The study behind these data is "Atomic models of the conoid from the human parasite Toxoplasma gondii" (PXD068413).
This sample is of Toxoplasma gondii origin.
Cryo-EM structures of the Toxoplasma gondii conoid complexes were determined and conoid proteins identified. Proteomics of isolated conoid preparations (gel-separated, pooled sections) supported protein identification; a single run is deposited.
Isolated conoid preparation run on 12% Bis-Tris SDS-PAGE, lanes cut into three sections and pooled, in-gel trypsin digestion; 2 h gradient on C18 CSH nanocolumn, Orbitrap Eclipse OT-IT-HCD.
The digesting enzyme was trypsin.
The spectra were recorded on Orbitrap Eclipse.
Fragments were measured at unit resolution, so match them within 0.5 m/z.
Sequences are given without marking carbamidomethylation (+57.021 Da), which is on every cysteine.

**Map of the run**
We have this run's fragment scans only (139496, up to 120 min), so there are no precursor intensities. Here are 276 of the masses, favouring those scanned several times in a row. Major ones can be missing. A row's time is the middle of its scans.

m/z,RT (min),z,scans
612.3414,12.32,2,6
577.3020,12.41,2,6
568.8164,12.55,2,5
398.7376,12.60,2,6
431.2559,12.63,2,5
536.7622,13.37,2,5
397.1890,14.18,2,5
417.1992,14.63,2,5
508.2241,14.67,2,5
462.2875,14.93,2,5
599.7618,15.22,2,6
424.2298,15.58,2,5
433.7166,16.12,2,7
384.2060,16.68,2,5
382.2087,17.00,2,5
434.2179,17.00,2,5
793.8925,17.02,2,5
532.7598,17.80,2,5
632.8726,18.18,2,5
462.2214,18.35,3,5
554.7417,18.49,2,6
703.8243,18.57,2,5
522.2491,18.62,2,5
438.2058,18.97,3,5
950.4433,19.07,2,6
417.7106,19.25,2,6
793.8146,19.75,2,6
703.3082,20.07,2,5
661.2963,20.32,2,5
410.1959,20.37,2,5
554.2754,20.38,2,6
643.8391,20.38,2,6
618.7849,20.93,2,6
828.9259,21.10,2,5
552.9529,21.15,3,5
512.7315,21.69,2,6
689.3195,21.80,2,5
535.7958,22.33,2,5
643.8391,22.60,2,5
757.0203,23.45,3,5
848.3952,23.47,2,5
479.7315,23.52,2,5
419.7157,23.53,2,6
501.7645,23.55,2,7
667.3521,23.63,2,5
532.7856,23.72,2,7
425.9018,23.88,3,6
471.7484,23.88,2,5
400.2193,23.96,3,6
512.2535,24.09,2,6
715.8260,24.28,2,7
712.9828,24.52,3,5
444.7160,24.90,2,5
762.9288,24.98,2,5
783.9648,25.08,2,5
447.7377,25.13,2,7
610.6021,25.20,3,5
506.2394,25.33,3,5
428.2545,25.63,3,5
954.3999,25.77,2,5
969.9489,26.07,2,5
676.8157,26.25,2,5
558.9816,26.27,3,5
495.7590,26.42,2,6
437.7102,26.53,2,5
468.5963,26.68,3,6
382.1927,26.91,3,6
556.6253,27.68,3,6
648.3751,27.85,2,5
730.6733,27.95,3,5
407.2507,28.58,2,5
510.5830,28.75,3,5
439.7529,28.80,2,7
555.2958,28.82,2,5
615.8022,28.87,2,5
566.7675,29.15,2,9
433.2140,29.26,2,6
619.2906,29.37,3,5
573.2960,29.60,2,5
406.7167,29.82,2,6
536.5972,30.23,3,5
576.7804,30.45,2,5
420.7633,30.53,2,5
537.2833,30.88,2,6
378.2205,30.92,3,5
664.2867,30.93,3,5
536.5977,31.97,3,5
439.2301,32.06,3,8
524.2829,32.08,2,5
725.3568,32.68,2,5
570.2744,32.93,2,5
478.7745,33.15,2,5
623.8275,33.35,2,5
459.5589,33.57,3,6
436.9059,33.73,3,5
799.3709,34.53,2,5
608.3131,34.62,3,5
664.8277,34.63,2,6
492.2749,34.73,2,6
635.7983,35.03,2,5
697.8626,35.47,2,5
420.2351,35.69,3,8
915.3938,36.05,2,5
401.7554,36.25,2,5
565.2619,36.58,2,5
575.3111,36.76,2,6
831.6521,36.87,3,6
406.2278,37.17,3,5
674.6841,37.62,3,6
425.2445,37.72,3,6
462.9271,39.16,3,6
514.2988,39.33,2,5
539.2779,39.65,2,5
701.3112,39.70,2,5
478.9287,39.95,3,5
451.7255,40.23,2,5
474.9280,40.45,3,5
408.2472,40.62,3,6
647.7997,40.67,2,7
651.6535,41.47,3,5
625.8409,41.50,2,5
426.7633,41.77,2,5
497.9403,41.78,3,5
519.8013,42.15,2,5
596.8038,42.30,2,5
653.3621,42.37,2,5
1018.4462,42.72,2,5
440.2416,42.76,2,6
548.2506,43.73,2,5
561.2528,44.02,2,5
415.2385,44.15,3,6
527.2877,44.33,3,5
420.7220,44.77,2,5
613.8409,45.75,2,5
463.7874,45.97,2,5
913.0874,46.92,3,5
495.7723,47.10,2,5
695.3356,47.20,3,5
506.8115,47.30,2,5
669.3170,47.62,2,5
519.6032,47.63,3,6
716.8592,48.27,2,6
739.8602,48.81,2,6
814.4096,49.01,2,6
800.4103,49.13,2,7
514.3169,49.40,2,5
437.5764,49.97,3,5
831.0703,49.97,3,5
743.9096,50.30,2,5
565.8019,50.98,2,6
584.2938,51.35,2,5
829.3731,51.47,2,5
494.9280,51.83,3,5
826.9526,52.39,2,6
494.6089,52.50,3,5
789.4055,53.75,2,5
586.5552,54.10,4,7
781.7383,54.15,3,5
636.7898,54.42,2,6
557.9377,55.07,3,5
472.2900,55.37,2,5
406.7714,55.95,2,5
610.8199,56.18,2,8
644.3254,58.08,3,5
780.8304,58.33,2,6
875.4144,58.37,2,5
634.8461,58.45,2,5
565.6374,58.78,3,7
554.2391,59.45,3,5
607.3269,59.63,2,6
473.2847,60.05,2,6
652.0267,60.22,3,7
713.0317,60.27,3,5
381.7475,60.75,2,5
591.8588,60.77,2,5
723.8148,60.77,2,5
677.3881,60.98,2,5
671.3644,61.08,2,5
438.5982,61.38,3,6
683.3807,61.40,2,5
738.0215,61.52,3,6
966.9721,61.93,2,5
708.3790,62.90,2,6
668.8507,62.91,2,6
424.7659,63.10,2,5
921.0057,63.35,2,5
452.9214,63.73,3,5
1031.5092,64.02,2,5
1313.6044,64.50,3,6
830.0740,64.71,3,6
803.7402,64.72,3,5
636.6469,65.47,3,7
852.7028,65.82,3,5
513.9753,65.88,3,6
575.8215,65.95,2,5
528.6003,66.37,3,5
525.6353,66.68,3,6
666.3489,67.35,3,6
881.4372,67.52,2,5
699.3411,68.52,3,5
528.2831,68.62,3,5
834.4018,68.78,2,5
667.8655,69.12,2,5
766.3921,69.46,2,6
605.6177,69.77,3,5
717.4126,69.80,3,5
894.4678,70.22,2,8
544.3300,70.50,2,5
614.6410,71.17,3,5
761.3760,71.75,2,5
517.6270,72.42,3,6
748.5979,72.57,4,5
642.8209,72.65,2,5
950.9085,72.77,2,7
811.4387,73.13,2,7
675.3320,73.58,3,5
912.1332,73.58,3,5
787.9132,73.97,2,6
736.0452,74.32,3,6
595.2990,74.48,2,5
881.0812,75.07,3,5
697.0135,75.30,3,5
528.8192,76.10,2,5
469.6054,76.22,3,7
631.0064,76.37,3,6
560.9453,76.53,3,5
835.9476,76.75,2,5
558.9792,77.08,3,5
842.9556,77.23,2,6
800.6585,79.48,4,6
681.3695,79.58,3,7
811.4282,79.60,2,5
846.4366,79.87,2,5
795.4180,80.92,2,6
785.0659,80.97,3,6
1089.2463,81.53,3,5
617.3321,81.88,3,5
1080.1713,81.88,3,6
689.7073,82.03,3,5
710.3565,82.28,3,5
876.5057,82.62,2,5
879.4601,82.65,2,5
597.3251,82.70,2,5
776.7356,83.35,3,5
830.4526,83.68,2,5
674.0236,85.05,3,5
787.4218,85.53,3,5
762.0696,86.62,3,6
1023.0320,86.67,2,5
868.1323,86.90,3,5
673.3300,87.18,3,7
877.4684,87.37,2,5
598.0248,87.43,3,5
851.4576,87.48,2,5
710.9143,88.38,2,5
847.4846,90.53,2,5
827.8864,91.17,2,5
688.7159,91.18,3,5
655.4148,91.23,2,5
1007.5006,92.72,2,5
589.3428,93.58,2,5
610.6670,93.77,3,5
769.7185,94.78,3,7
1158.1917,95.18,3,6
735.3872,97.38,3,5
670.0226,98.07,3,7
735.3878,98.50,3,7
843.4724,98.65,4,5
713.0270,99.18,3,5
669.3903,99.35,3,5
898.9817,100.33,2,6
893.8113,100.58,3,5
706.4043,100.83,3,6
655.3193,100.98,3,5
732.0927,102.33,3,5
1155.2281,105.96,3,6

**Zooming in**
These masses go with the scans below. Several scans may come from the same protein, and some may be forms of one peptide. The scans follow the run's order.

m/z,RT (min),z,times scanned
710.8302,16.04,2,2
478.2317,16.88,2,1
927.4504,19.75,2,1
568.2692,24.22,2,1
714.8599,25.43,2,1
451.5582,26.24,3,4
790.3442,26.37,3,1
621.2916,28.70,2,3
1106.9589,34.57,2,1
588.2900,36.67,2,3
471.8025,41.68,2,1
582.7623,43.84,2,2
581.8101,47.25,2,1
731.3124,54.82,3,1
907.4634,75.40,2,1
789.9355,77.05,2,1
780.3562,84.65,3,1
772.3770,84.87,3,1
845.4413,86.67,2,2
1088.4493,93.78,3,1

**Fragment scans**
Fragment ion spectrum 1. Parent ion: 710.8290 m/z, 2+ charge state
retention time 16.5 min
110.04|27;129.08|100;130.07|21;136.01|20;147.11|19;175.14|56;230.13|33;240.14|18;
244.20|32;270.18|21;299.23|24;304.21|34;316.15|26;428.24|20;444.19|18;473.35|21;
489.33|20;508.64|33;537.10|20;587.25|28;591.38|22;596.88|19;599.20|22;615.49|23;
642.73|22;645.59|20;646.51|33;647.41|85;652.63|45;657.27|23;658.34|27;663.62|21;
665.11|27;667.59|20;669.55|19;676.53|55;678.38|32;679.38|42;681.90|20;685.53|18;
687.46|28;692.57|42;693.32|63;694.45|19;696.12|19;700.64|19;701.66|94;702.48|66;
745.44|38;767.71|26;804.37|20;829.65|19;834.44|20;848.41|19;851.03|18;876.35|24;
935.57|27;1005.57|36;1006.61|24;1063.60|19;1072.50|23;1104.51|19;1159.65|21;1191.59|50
Interpretation: TKEDLNEFCHK 95%
Source protein: Micronemal protein 15 (MIC15, Q1PA41)
Fragment ions: 129.08 -> y1-H2O, 701.66 -> prec-H2O²⁺, 1191.59 -> y9, 230.13 -> b2, 587.25 -> b5, 110.04 -> Imm-H, 591.38 -> y4, 834.44 -> y6, 147.11 -> y1, 444.19 -> y3

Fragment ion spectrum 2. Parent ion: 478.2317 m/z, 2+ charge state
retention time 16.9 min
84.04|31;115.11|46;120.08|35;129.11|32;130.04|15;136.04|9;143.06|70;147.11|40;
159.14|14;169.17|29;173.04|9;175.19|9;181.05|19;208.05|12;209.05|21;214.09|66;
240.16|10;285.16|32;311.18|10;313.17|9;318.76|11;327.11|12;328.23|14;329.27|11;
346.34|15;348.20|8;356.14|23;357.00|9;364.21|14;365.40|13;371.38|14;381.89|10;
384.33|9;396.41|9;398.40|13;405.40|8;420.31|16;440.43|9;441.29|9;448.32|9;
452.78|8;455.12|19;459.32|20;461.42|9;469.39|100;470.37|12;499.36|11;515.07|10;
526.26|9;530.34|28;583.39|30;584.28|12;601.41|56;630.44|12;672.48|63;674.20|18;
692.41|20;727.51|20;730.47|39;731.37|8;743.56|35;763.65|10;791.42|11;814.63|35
Interpretation: no confident match

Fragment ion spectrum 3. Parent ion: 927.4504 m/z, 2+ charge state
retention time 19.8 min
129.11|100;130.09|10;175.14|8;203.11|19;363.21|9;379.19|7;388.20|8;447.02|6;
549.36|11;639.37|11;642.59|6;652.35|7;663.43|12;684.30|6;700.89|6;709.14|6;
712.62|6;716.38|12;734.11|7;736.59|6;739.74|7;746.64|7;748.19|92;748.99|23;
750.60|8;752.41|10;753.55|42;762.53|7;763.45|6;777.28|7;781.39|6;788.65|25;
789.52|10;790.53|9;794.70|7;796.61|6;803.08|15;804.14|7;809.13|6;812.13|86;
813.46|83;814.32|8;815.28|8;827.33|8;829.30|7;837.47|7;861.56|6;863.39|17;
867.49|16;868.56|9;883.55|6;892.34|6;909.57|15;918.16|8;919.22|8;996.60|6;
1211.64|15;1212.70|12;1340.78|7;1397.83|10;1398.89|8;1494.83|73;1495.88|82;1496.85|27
Interpretation: MVKPGESQESQTYVNR picked at isotope +1 99%
Source protein: Uncharacterized protein (TGME49_209890, A0A125YZQ5)
Fragment ions: 748.19 -> y13²⁺, 812.13 -> y14²⁺, 1495.88 -> y13 13C, 1494.83 -> y13, 203.11 -> a2, 867.49 -> y7, 1211.64 -> y10, 803.08 -> y14-H2O²⁺, 1212.70 -> y10 13C, 1397.83 -> y12, 868.56 -> y7 13C, 388.20 -> y3, 1398.89 -> y12 13C, 175.14 -> y1, 918.16 -> prec-H2O²⁺, 652.35 -> y5, 762.53 -> y6-H2O, 1340.78 -> y11, 996.60 -> y8, 642.59 -> b6, 861.56 -> y15²⁺

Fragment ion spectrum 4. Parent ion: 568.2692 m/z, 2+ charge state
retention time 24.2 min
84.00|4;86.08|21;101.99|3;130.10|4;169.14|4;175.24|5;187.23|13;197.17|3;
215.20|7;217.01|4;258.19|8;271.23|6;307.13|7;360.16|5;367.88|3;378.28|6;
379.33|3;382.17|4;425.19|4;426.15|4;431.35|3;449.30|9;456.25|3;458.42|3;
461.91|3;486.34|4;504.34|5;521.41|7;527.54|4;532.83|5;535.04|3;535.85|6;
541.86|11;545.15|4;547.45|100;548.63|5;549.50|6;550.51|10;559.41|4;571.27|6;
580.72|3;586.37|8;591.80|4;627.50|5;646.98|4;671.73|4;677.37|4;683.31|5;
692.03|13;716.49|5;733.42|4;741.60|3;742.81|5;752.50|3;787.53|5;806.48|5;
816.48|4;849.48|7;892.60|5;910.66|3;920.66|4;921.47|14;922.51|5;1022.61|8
Interpretation: LTDEDIAACK 99%
Source protein: Micronemal protein 15 (MIC15, Q1PA41)
Fragment ions: 921.47 -> y8, 187.23 -> a2, 449.30 -> y4, 1022.61 -> y9, 307.13 -> y2, 215.20 -> b2, 378.28 -> y3, 922.51 -> y8 13C, 806.48 -> y7, 677.37 -> y6, 197.17 -> b2-H2O

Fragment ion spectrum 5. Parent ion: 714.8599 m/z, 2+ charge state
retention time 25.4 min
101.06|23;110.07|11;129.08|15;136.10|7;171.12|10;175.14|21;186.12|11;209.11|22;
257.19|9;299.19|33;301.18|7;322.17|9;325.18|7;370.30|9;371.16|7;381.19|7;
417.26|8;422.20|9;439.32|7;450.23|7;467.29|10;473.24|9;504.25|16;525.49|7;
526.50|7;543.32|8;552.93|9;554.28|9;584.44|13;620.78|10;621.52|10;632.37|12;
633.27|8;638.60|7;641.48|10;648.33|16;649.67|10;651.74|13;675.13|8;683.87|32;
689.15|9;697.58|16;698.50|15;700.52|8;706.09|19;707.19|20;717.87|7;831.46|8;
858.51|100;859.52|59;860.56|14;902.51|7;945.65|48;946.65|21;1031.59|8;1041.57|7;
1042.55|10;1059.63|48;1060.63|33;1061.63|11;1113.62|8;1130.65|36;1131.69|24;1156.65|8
Interpretation: LGQANSPEQSLER 99%
Source protein: Micronemal protein 15 (MIC15, Q1PA41)
Fragment ions: 858.51 -> y7, 859.52 -> y7 13C, 945.65 -> y8, 1059.63 -> y9, 1130.65 -> y10, 299.19 -> b3, 1060.63 -> y9 13C, 1131.69 -> y10 13C, 175.14 -> y1, 946.65 -> y8 13C, 706.09 -> prec-H2O²⁺, 504.25 -> y4, 632.37 -> y5, 1042.55 -> y9-NH3, 171.12 -> b2, 467.29 -> b5-NH3, 370.30 -> b4, 554.28 -> b6-NH3, 473.24 -> y8²⁺, 1113.62 -> y10-NH3, 417.26 -> y3, 543.32 -> a6, 381.19 -> y6²⁺, 1041.57 -> y9-H2O

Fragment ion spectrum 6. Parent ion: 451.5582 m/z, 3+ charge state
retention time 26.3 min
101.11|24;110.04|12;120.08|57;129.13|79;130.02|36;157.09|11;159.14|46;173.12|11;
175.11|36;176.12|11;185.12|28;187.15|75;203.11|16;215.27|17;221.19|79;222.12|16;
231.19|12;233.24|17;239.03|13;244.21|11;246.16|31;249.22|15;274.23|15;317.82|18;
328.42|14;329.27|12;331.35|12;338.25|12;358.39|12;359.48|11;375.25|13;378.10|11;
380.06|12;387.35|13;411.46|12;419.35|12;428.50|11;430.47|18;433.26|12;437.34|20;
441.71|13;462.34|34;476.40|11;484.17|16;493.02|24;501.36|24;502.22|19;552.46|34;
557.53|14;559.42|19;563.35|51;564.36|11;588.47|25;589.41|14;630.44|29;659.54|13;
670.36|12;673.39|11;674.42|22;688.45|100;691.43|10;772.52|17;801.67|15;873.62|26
Interpretation: AKEFWQTSEAR 99%
Source protein: Uncharacterized protein (TGME49_209890, A0A125YZQ5)
Fragment ions: 120.08 -> Imm-F, 563.35 -> y5, 159.14 -> Imm-W, 175.11 -> y1, 462.34 -> y4, 246.16 -> y2, 375.25 -> y3, 476.40 -> b4, 564.36 -> y5 13C, 691.43 -> y6

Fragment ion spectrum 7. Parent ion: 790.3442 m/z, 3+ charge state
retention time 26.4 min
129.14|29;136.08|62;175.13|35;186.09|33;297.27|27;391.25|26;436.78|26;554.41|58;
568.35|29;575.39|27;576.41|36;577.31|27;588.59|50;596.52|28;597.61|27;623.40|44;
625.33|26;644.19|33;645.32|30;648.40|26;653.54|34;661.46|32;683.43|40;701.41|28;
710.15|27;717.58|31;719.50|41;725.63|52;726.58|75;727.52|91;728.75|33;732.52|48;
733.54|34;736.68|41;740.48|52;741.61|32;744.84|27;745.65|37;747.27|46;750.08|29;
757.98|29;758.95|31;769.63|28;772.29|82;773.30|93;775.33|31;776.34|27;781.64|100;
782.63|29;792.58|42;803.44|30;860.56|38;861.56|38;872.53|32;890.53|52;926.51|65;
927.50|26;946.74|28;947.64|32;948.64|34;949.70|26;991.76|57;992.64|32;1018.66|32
Interpretation: RGGSTGTDASYSSSEGESVYTDR 99%
Source protein: Uncharacterized protein (TGME49_209890, A0A125YZQ5)
Fragment ions: 926.51 -> y8, 136.08 -> Imm-Y, 554.41 -> y4, 740.48 -> y6, 890.53 -> b10, 732.52 -> b8, 175.13 -> y1, 653.54 -> y5, 872.53 -> b10-H2O, 741.61 -> y6 13C, 803.44 -> b9, 129.14 -> a1, 391.25 -> y3

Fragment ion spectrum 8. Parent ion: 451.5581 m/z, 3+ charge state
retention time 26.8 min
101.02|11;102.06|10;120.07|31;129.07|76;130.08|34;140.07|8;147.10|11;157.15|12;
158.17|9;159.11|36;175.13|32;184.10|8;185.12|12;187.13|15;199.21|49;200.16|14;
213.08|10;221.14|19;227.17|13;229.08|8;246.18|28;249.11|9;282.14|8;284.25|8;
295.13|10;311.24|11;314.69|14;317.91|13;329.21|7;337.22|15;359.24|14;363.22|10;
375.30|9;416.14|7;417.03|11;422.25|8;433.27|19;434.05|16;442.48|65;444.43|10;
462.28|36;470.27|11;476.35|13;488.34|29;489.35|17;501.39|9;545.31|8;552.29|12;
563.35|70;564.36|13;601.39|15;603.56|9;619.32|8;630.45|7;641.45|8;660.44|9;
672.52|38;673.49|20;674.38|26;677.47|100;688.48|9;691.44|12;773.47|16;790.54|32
The same precursor as scan 6 and at about the same time. The peaks in common include scan 6's b4, y1, y2, y3, y4, y5 and y6.
Interpretation: AKEFWQTSEAR 99%
Source protein: Uncharacterized protein (TGME49_209890, A0A125YZQ5)
Fragment ions: 563.35 -> y5, 159.11 -> Imm-W, 462.28 -> y4, 175.13 -> y1, 790.54 -> b6, 120.07 -> Imm-F, 246.18 -> y2, 674.38 -> y6-NH3, 564.36 -> y5 13C, 476.35 -> b4, 157.15 -> y1-H2O, 691.44 -> y6, 311.24 -> b3-H2O, 375.30 -> y3, 641.45 -> y10²⁺, 282.14 -> y5²⁺, 229.08 -> y2-NH3, 329.21 -> b3

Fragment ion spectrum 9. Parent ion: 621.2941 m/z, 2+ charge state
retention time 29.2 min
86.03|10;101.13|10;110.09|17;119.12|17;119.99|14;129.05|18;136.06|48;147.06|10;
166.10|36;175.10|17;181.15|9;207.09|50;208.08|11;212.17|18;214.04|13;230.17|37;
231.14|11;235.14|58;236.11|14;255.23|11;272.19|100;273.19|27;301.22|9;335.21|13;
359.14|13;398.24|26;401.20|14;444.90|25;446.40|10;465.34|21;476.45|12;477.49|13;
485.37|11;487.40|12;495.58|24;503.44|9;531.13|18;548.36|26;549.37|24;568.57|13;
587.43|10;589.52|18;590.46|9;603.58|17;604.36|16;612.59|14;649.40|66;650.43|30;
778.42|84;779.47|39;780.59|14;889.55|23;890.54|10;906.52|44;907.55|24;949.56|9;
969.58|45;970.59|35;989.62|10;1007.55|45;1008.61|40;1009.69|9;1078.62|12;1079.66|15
Interpretation: YATQETFEPR 99%
Source protein: Uncharacterized protein (TGME49_209890, A0A125YZQ5)
Fragment ions: 272.19 -> y2, 778.42 -> y6, 649.40 -> y5, 235.14 -> b2, 207.09 -> a2, 1007.55 -> y8, 906.52 -> y7, 779.47 -> y6 13C, 650.43 -> y5 13C, 548.36 -> y4, 907.55 -> y7 13C, 175.10 -> y1, 401.20 -> y3, 612.59 -> prec-H2O²⁺, 1078.62 -> y9, 255.23 -> y2-NH3

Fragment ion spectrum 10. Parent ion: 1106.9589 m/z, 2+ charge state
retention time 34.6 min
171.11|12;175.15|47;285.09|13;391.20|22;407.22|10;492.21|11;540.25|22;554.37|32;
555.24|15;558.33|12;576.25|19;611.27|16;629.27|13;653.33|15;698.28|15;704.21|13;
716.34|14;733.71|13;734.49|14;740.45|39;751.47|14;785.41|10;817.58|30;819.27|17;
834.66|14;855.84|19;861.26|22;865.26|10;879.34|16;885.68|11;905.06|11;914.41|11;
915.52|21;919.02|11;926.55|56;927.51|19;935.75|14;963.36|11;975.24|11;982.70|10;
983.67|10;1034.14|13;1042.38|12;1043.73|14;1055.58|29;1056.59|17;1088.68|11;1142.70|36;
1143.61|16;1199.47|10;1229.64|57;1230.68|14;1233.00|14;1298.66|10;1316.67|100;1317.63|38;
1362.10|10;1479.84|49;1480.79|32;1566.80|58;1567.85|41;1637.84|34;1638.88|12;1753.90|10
Against scan 7, the neutral mass is about 156.11 Da lighter. Recurring here: that scan's y1, y3, y4, y5, y6 and y8. Shifted by that mass: that scan's b8 to 576.25 (b7 here), b10 to 734.49 (b9 here).
Interpretation: GGSTGTDASYSSSEGESVYTDR 99%
Source protein: Uncharacterized protein (TGME49_209890, A0A125YZQ5)
Fragment ions: 1316.67 -> y12, 1566.80 -> y14, 1229.64 -> y11, 926.55 -> y8, 1479.84 -> y13, 175.15 -> y1, 1567.85 -> y14 13C, 740.45 -> y6, 1317.63 -> y12 13C, 1142.70 -> y10, 1637.84 -> y15, 1480.79 -> y13 13C, 554.37 -> y4, 1055.58 -> y9, 391.20 -> y3, 576.25 -> b7, 1056.59 -> y9 13C, 1143.61 -> y10 13C, 555.24 -> y4 13C, 653.33 -> y5, 716.34 -> b9-H2O, 734.49 -> b9, 1230.68 -> y11 13C, 629.27 -> b8-H2O, 1638.88 -> y15 13C, 558.33 -> b7-H2O, 1298.66 -> y12-H2O

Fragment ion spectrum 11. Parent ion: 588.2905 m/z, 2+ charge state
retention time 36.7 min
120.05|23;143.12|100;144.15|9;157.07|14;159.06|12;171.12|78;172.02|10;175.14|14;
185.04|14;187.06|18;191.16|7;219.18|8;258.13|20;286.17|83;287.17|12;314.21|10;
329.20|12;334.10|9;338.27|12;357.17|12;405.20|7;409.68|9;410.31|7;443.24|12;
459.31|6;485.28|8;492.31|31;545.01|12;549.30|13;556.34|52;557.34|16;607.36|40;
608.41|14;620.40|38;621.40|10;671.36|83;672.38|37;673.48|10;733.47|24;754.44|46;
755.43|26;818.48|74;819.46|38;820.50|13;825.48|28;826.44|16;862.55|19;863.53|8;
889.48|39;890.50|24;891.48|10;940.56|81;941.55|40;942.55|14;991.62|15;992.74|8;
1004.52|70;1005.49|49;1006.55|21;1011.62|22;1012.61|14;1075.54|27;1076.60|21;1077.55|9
Interpretation: SPEEIATLCR 90%
Source protein: Uncharacterized protein (TGME49_209890, A0A125YZQ5)
Fragment ions: 286.17 -> a3, 556.34 -> b5, 620.40 -> y5, 733.47 -> y6, 862.55 -> y7, 557.34 -> b5 13C, 991.62 -> y8, 175.14 -> y1, 185.04 -> b2, 157.07 -> a2 or y1-H2O, 549.30 -> y4, 545.01 -> y9²⁺, 443.24 -> b4, 314.21 -> b3, 621.40 -> y5 13C, 863.53 -> y7 13C, 992.74 -> y8 13C

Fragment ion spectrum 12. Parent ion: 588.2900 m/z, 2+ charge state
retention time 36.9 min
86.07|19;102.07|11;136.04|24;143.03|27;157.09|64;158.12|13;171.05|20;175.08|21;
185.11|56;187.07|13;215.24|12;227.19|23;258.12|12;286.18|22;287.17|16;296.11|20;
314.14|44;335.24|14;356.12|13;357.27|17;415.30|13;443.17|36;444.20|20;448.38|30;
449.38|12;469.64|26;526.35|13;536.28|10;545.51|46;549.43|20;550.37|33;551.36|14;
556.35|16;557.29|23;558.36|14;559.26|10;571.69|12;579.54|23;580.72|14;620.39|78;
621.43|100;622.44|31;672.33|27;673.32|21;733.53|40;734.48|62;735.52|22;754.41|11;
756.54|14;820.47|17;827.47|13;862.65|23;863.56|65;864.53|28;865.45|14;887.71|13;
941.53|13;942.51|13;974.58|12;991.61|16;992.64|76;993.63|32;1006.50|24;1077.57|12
Same precursor as scan 11 and at about the same time. Shared peaks include that scan's b4, b5, y1, y4, y5, y6, y7 and y8.
Interpretation: SPEEIATLCR 99%
Source protein: Uncharacterized protein (TGME49_209890, A0A125YZQ5)
Fragment ions: 620.39 -> y5, 157.09 -> a2, 185.11 -> b2, 314.14 -> b3, 733.53 -> y6, 443.17 -> b4, 448.38 -> y3, 579.54 -> prec-H2O²⁺, 862.65 -> y7, 286.18 -> a3, 175.08 -> y1, 549.43 -> y4, 296.11 -> b3-H2O, 86.07 -> Imm-L/I, 991.61 -> y8, 556.35 -> b5, 335.24 -> y2, 415.30 -> a4, 974.58 -> y8-NH3, 449.38 -> y3 13C

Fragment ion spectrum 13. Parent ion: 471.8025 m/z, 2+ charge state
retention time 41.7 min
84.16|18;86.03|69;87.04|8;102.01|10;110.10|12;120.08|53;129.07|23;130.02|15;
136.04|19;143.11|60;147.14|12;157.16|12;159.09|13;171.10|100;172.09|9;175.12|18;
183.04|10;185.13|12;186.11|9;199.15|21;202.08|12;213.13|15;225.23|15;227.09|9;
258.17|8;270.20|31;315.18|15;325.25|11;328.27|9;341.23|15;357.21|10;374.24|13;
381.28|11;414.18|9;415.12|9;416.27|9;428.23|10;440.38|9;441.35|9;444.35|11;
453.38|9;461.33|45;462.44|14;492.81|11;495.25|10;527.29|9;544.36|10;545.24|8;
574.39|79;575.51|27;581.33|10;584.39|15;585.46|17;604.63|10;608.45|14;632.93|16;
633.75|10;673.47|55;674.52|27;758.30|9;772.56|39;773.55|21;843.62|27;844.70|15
Interpretation: VAVVISNLK 99%
Source protein: Micronemal protein 15 (MIC15, Q1PA41)
Fragment ions: 171.10 -> b2, 574.39 -> y5, 86.03 -> Imm-L/I, 143.11 -> a2, 673.47 -> y6, 461.33 -> y4, 772.56 -> y7, 270.20 -> b3, 674.52 -> y6 13C, 575.51 -> y5 13C, 843.62 -> y8, 773.55 -> y7 13C, 844.70 -> y8 13C, 462.44 -> y4 13C, 374.24 -> y3, 147.14 -> y1, 357.21 -> y3-NH3

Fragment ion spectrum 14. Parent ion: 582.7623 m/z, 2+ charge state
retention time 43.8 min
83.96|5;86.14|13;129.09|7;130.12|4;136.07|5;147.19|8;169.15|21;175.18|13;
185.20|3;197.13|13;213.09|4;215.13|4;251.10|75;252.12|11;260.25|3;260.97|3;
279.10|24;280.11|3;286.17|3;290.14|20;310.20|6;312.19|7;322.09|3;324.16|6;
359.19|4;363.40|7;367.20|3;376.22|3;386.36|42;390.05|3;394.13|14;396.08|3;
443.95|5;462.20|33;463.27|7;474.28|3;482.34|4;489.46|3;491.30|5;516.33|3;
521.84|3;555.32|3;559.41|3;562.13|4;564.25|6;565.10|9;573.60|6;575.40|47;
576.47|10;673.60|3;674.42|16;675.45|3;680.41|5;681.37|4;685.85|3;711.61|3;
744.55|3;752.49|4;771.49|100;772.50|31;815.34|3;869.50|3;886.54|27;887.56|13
Interpretation: DYDPVLGDDR 99%
Source protein: Uncharacterized protein (TGME49_209890, A0A125YZQ5)
Fragment ions: 771.49 -> y7, 251.10 -> a2, 575.40 -> y5, 386.36 -> y7²⁺, 462.20 -> y4, 772.50 -> y7 13C, 886.54 -> y8, 279.10 -> b2, 290.14 -> y2, 674.42 -> y6, 394.13 -> b3, 86.14 -> Imm-L/I, 175.18 -> y1, 887.56 -> y8 13C, 576.47 -> y5 13C, 136.07 -> Imm-Y, 491.30 -> b4, 376.22 -> b3-H2O, 869.50 -> y8-NH3

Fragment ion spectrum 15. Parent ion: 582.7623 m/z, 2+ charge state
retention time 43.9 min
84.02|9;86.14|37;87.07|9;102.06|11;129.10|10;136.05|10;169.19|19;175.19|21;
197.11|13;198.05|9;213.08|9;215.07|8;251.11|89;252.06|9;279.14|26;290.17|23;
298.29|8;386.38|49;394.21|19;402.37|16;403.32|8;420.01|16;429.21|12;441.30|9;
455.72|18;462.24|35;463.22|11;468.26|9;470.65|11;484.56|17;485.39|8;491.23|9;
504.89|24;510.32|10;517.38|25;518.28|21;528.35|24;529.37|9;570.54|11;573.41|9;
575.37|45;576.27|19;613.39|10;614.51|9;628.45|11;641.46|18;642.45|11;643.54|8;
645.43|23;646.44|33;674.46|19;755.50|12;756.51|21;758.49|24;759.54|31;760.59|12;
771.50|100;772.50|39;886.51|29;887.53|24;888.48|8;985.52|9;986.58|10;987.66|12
Same precursor as scan 14 and at about the same time. Recurring here: scan 14's y1, y2, y4, y5, y6, y7, y7²⁺ and y8.
Interpretation: DYDPVLGDDR 99%
Source protein: Uncharacterized protein (TGME49_209890, A0A125YZQ5)
Fragment ions: 771.50 -> y7, 251.11 -> a2, 386.38 -> y7²⁺, 575.37 -> y5, 772.50 -> y7 13C, 86.14 -> Imm-L/I, 462.24 -> y4, 886.51 -> y8, 279.14 -> b2, 290.17 -> y2, 175.19 -> y1, 576.27 -> y5 13C, 394.21 -> b3, 674.46 -> y6, 136.05 -> Imm-Y, 491.23 -> b4

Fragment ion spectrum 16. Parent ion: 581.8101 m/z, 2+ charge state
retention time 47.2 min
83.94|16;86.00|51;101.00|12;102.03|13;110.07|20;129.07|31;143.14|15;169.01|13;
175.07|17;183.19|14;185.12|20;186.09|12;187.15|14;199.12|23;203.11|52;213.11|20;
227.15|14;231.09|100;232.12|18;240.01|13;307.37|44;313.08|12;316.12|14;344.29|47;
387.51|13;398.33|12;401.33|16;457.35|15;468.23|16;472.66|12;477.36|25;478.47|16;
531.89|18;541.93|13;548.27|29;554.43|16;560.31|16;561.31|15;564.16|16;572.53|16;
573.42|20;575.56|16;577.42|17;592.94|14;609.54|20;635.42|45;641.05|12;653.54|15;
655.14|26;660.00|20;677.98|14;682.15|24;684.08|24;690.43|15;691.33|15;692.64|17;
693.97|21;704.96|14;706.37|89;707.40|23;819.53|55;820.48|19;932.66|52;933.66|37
Interpretation: TELLASAGLCK 99%
Source protein: Micronemal protein 15 (MIC15, Q1PA41)
Fragment ions: 231.09 -> b2, 706.37 -> y7, 819.53 -> y8, 203.11 -> a2, 932.66 -> y9, 86.00 -> Imm-L/I, 344.29 -> b3, 635.42 -> y6, 307.37 -> y2, 933.66 -> y9 13C, 548.27 -> y5, 477.36 -> y4, 707.40 -> y7 13C, 213.11 -> b2-H2O, 820.48 -> y8 13C, 457.35 -> b4

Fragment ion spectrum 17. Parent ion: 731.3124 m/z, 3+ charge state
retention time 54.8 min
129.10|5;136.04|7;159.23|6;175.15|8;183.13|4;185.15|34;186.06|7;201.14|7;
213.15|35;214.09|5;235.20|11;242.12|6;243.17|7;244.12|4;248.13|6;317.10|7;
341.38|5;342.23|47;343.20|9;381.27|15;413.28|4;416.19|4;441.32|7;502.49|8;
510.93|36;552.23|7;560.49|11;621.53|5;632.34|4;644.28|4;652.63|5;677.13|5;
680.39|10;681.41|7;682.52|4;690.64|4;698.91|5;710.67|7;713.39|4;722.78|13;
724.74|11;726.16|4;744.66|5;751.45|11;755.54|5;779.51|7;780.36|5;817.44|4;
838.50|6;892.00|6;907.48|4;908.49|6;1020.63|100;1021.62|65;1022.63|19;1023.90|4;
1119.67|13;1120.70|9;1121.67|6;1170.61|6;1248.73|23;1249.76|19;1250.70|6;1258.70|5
Interpretation: SCSVVSEWSGCDSPCLPHK 90%
Source protein: Micronemal protein 15 (MIC15, Q1PA41)
Fragment ions: 381.27 -> y3, 722.78 -> y12²⁺, 751.45 -> y6, 317.10 -> b3-H2O, 159.23 -> Imm-W, 838.50 -> y7, 248.13 -> b2, 1170.61 -> y10, 129.10 -> y1-H2O, 416.19 -> b4-H2O

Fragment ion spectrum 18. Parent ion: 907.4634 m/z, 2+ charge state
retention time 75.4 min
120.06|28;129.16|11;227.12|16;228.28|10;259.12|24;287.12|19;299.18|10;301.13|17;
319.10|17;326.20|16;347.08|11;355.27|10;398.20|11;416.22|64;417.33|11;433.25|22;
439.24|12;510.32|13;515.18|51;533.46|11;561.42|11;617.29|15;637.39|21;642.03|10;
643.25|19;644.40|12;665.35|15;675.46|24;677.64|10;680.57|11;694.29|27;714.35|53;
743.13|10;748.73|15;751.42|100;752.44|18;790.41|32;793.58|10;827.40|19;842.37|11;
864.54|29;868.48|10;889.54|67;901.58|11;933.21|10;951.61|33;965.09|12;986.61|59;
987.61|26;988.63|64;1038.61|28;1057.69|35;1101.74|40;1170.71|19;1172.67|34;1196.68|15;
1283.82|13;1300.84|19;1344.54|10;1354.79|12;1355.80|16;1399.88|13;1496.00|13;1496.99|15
Interpretation: CSAPEVLAPGEGIILCK 98%
Source protein: Micronemal protein 15 (MIC15, Q1PA41)
Fragment ions: 889.54 -> y8, 416.22 -> b4, 986.61 -> y9, 1057.69 -> y10, 987.61 -> y9 13C, 1170.71 -> y11, 827.40 -> y16²⁺, 319.10 -> b3, 301.13 -> b3-H2O, 1496.99 -> y14 13C, 748.73 -> y14²⁺, 1496.00 -> y14, 533.46 -> y4, 129.16 -> y1-H2O, 417.33 -> b4 13C, 398.20 -> b4-H2O

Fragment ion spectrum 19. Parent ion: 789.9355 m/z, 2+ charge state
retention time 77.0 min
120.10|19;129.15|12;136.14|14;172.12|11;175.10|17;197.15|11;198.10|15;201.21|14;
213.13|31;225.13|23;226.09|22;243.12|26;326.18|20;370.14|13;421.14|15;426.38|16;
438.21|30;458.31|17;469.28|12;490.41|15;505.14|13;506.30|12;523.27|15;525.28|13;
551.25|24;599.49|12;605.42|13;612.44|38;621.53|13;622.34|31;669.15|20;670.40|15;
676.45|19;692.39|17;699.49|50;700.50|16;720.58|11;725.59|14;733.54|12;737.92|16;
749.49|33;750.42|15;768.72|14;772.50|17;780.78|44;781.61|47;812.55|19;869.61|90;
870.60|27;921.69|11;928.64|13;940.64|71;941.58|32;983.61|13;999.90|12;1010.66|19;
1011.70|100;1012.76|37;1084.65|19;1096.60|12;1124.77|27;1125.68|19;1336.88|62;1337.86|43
Interpretation: QNPDLAAGLSPLLNR 99%
Source protein: Micronemal protein 15 (MIC15, Q1PA41)
Fragment ions: 1011.70 -> y10, 869.61 -> y8, 940.64 -> y9, 1336.88 -> y13, 699.49 -> y6, 780.78 -> prec-H2O²⁺, 1337.86 -> y13 13C, 612.44 -> y5, 1012.76 -> y10 13C, 749.49 -> b8-H2O, 941.58 -> y9 13C, 622.34 -> b6-NH3, 438.21 -> b4-NH3, 1124.77 -> y11, 870.60 -> y8 13C, 243.12 -> b2, 551.25 -> b5-NH3, 225.13 -> b2-H2O, 669.15 -> y13²⁺, 1125.68 -> y11 13C, 812.55 -> y7, 175.10 -> y1, 692.39 -> b7-H2O, 700.50 -> y6 13C

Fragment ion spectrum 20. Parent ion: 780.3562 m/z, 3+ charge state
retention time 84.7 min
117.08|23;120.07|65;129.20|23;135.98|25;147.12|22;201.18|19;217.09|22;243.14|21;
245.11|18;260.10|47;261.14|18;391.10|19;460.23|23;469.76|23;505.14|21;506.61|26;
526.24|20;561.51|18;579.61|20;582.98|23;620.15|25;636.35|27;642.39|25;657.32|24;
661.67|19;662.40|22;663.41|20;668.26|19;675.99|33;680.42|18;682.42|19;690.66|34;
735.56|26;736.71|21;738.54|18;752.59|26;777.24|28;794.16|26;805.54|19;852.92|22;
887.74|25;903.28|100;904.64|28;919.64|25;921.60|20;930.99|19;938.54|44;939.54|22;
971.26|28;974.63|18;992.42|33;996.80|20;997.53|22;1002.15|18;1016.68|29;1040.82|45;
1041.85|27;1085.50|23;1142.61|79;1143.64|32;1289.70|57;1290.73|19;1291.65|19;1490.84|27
Interpretation: VCSSTPFASLFGFGSSSDDDKK 99%
Source protein: Uncharacterized protein (TGME49_209890, A0A125YZQ5)
Fragment ions: 903.28 -> y17²⁺, 1142.61 -> y11, 120.07 -> Imm-F, 1289.70 -> y12, 260.10 -> b2, 1040.82 -> y20²⁺, 938.54 -> y9, 1143.64 -> y11 13C, 636.35 -> y18³⁺ or y12-H2O²⁺, 1085.50 -> y10, 129.20 -> y1-H2O, 939.54 -> y9 13C, 147.12 -> y1, 1290.73 -> y12 13C

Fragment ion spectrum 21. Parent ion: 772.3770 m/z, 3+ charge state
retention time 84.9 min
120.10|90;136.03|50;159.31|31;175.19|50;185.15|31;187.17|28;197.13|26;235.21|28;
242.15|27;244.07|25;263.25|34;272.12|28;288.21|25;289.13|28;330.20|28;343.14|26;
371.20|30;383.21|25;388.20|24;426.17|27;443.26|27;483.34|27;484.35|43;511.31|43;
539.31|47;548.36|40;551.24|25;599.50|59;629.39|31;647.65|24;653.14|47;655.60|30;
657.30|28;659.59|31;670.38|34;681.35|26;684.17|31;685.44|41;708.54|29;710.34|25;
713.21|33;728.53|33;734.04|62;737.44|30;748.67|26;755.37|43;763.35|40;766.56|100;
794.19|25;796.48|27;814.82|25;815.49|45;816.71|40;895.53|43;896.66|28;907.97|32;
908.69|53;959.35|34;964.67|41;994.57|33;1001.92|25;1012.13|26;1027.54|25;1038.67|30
Interpretation: QCVIWYGDLSEDDHLPVIR 99%
Source protein: Uncharacterized protein (TGME49_209890, A0A125YZQ5)
Fragment ions: 766.56 -> prec-H2O³⁺, 175.19 -> y1, 136.03 -> Imm-Y, 484.35 -> y4, 964.67 -> y8 or y16²⁺, 907.97 -> y15²⁺, 159.31 -> Imm-W, 371.20 -> b3-NH3, 289.13 -> b2, 272.12 -> b2-NH3, 288.21 -> y2, 814.82 -> y14²⁺, 388.20 -> b3, 647.65 -> y11²⁺

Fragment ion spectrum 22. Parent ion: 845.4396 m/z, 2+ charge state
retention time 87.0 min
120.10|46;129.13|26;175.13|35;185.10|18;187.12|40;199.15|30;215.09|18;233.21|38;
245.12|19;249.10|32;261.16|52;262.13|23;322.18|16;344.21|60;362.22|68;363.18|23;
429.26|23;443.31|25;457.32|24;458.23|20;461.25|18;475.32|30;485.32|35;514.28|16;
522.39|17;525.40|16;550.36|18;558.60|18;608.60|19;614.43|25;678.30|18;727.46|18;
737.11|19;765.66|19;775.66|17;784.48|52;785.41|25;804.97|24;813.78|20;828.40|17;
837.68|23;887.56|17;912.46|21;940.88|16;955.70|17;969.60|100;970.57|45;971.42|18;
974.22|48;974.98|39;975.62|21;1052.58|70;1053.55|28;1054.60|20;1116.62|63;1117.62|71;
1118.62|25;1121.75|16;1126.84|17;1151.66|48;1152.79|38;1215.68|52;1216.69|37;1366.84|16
Interpretation: LFTIVM(ox)GQGLEYFR 99%
Source protein: Micronemal protein 15 (MIC15, Q1PA41)
Fragment ions: 969.60 -> y8, 362.22 -> b3, 1116.62 -> y9, 344.21 -> b3-H2O, 784.48 -> y6, 1215.68 -> y10, 261.16 -> b2, 120.10 -> Imm-F, 970.57 -> y8 13C, 233.21 -> a2, 1216.69 -> y10 13C, 485.32 -> y3, 175.13 -> y1, 475.32 -> b4, 785.41 -> y6 13C, 614.43 -> y4, 457.32 -> b4-H2O, 363.18 -> b3 13C, 912.46 -> y7, 608.60 -> y10²⁺, 727.46 -> y5, 322.18 -> y2

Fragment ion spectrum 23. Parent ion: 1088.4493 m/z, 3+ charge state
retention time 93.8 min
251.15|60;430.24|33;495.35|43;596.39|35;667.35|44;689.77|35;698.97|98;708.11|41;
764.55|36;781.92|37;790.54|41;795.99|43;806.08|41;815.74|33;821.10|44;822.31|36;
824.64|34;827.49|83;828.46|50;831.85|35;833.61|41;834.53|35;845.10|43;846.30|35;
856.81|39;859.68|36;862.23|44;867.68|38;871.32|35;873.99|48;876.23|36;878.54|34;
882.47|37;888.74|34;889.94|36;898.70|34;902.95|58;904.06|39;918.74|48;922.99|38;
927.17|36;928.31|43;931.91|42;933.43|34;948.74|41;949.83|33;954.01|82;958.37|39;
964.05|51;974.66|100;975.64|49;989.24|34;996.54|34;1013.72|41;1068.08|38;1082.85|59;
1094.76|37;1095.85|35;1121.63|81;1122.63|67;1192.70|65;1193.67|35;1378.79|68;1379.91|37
Interpretation: DSGGLCDQDM(ox)ATM(ox)ISAAEGEAFFCATGSFGK 90%
Source protein: Micronemal protein 15 (MIC15, Q1PA41)
Fragment ions: 974.66 -> y9, 827.49 -> y8, 1121.63 -> y10, 1378.79 -> y13, 1122.63 -> y10 13C, 1192.70 -> y11, 1082.85 -> prec-H2O³⁺, 828.46 -> y8 13C, 975.64 -> y9 13C, 667.35 -> y7, 495.35 -> y5, 1379.91 -> y13 13C, 596.39 -> y6, 1193.67 -> y11 13C, 430.24 -> b5

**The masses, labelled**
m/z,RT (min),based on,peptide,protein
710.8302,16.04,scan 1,TKEDLNEFCHK,MIC15
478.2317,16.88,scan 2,unknown,-
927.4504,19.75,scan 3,MVKPGESQESQTYVNR picked at isotope +1,Uncharacterized protein (A0A125YZQ5)
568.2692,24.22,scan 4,LTDEDIAACK,MIC15
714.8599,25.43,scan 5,LGQANSPEQSLER,MIC15
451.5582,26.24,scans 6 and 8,AKEFWQTSEAR,Uncharacterized protein (A0A125YZQ5)
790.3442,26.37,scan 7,RGGSTGTDASYSSSEGESVYTDR,Uncharacterized protein (A0A125YZQ5)
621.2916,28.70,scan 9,YATQETFEPR,Uncharacterized protein (A0A125YZQ5)
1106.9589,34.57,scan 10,GGSTGTDASYSSSEGESVYTDR,Uncharacterized protein (A0A125YZQ5)
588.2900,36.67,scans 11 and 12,SPEEIATLCR,Uncharacterized protein (A0A125YZQ5)
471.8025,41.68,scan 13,VAVVISNLK,MIC15
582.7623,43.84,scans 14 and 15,DYDPVLGDDR,Uncharacterized protein (A0A125YZQ5)
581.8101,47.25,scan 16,TELLASAGLCK,MIC15
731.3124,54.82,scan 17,SCSVVSEWSGCDSPCLPHK,MIC15
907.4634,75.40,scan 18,CSAPEVLAPGEGIILCK,MIC15
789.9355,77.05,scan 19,QNPDLAAGLSPLLNR,MIC15
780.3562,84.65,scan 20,VCSSTPFASLFGFGSSSDDDKK,Uncharacterized protein (A0A125YZQ5)
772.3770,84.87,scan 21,QCVIWYGDLSEDDHLPVIR,Uncharacterized protein (A0A125YZQ5)
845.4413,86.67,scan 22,LFTIVM(ox)GQGLEYFR,MIC15
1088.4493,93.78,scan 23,DSGGLCDQDM(ox)ATM(ox)ISAAEGEAFFCATGSFGK,MIC15

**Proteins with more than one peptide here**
- Scans 1, 4, 5, 13, 16, 17, 18, 19, 22 and 23: 10 peptides of Micronemal protein 15 (MIC15, Q1PA41). These scans cover residues 1296-1304, 1333-1347, 1651-1661, 1827-1840, 2075-2093, 2145-2154, 2379-2389, 2463-2479, 2646-2676 and 2865-2877 of its 2909 residues.
- Scans 3, 6, 7, 8, 9, 10, 11, 12, 14, 15, 20 and 21: 9 peptides of Uncharacterized protein (TGME49_209890, A0A125YZQ5). These scans cover residues 6-27, 31-73, 83-93 and 107-151 of its 193 residues.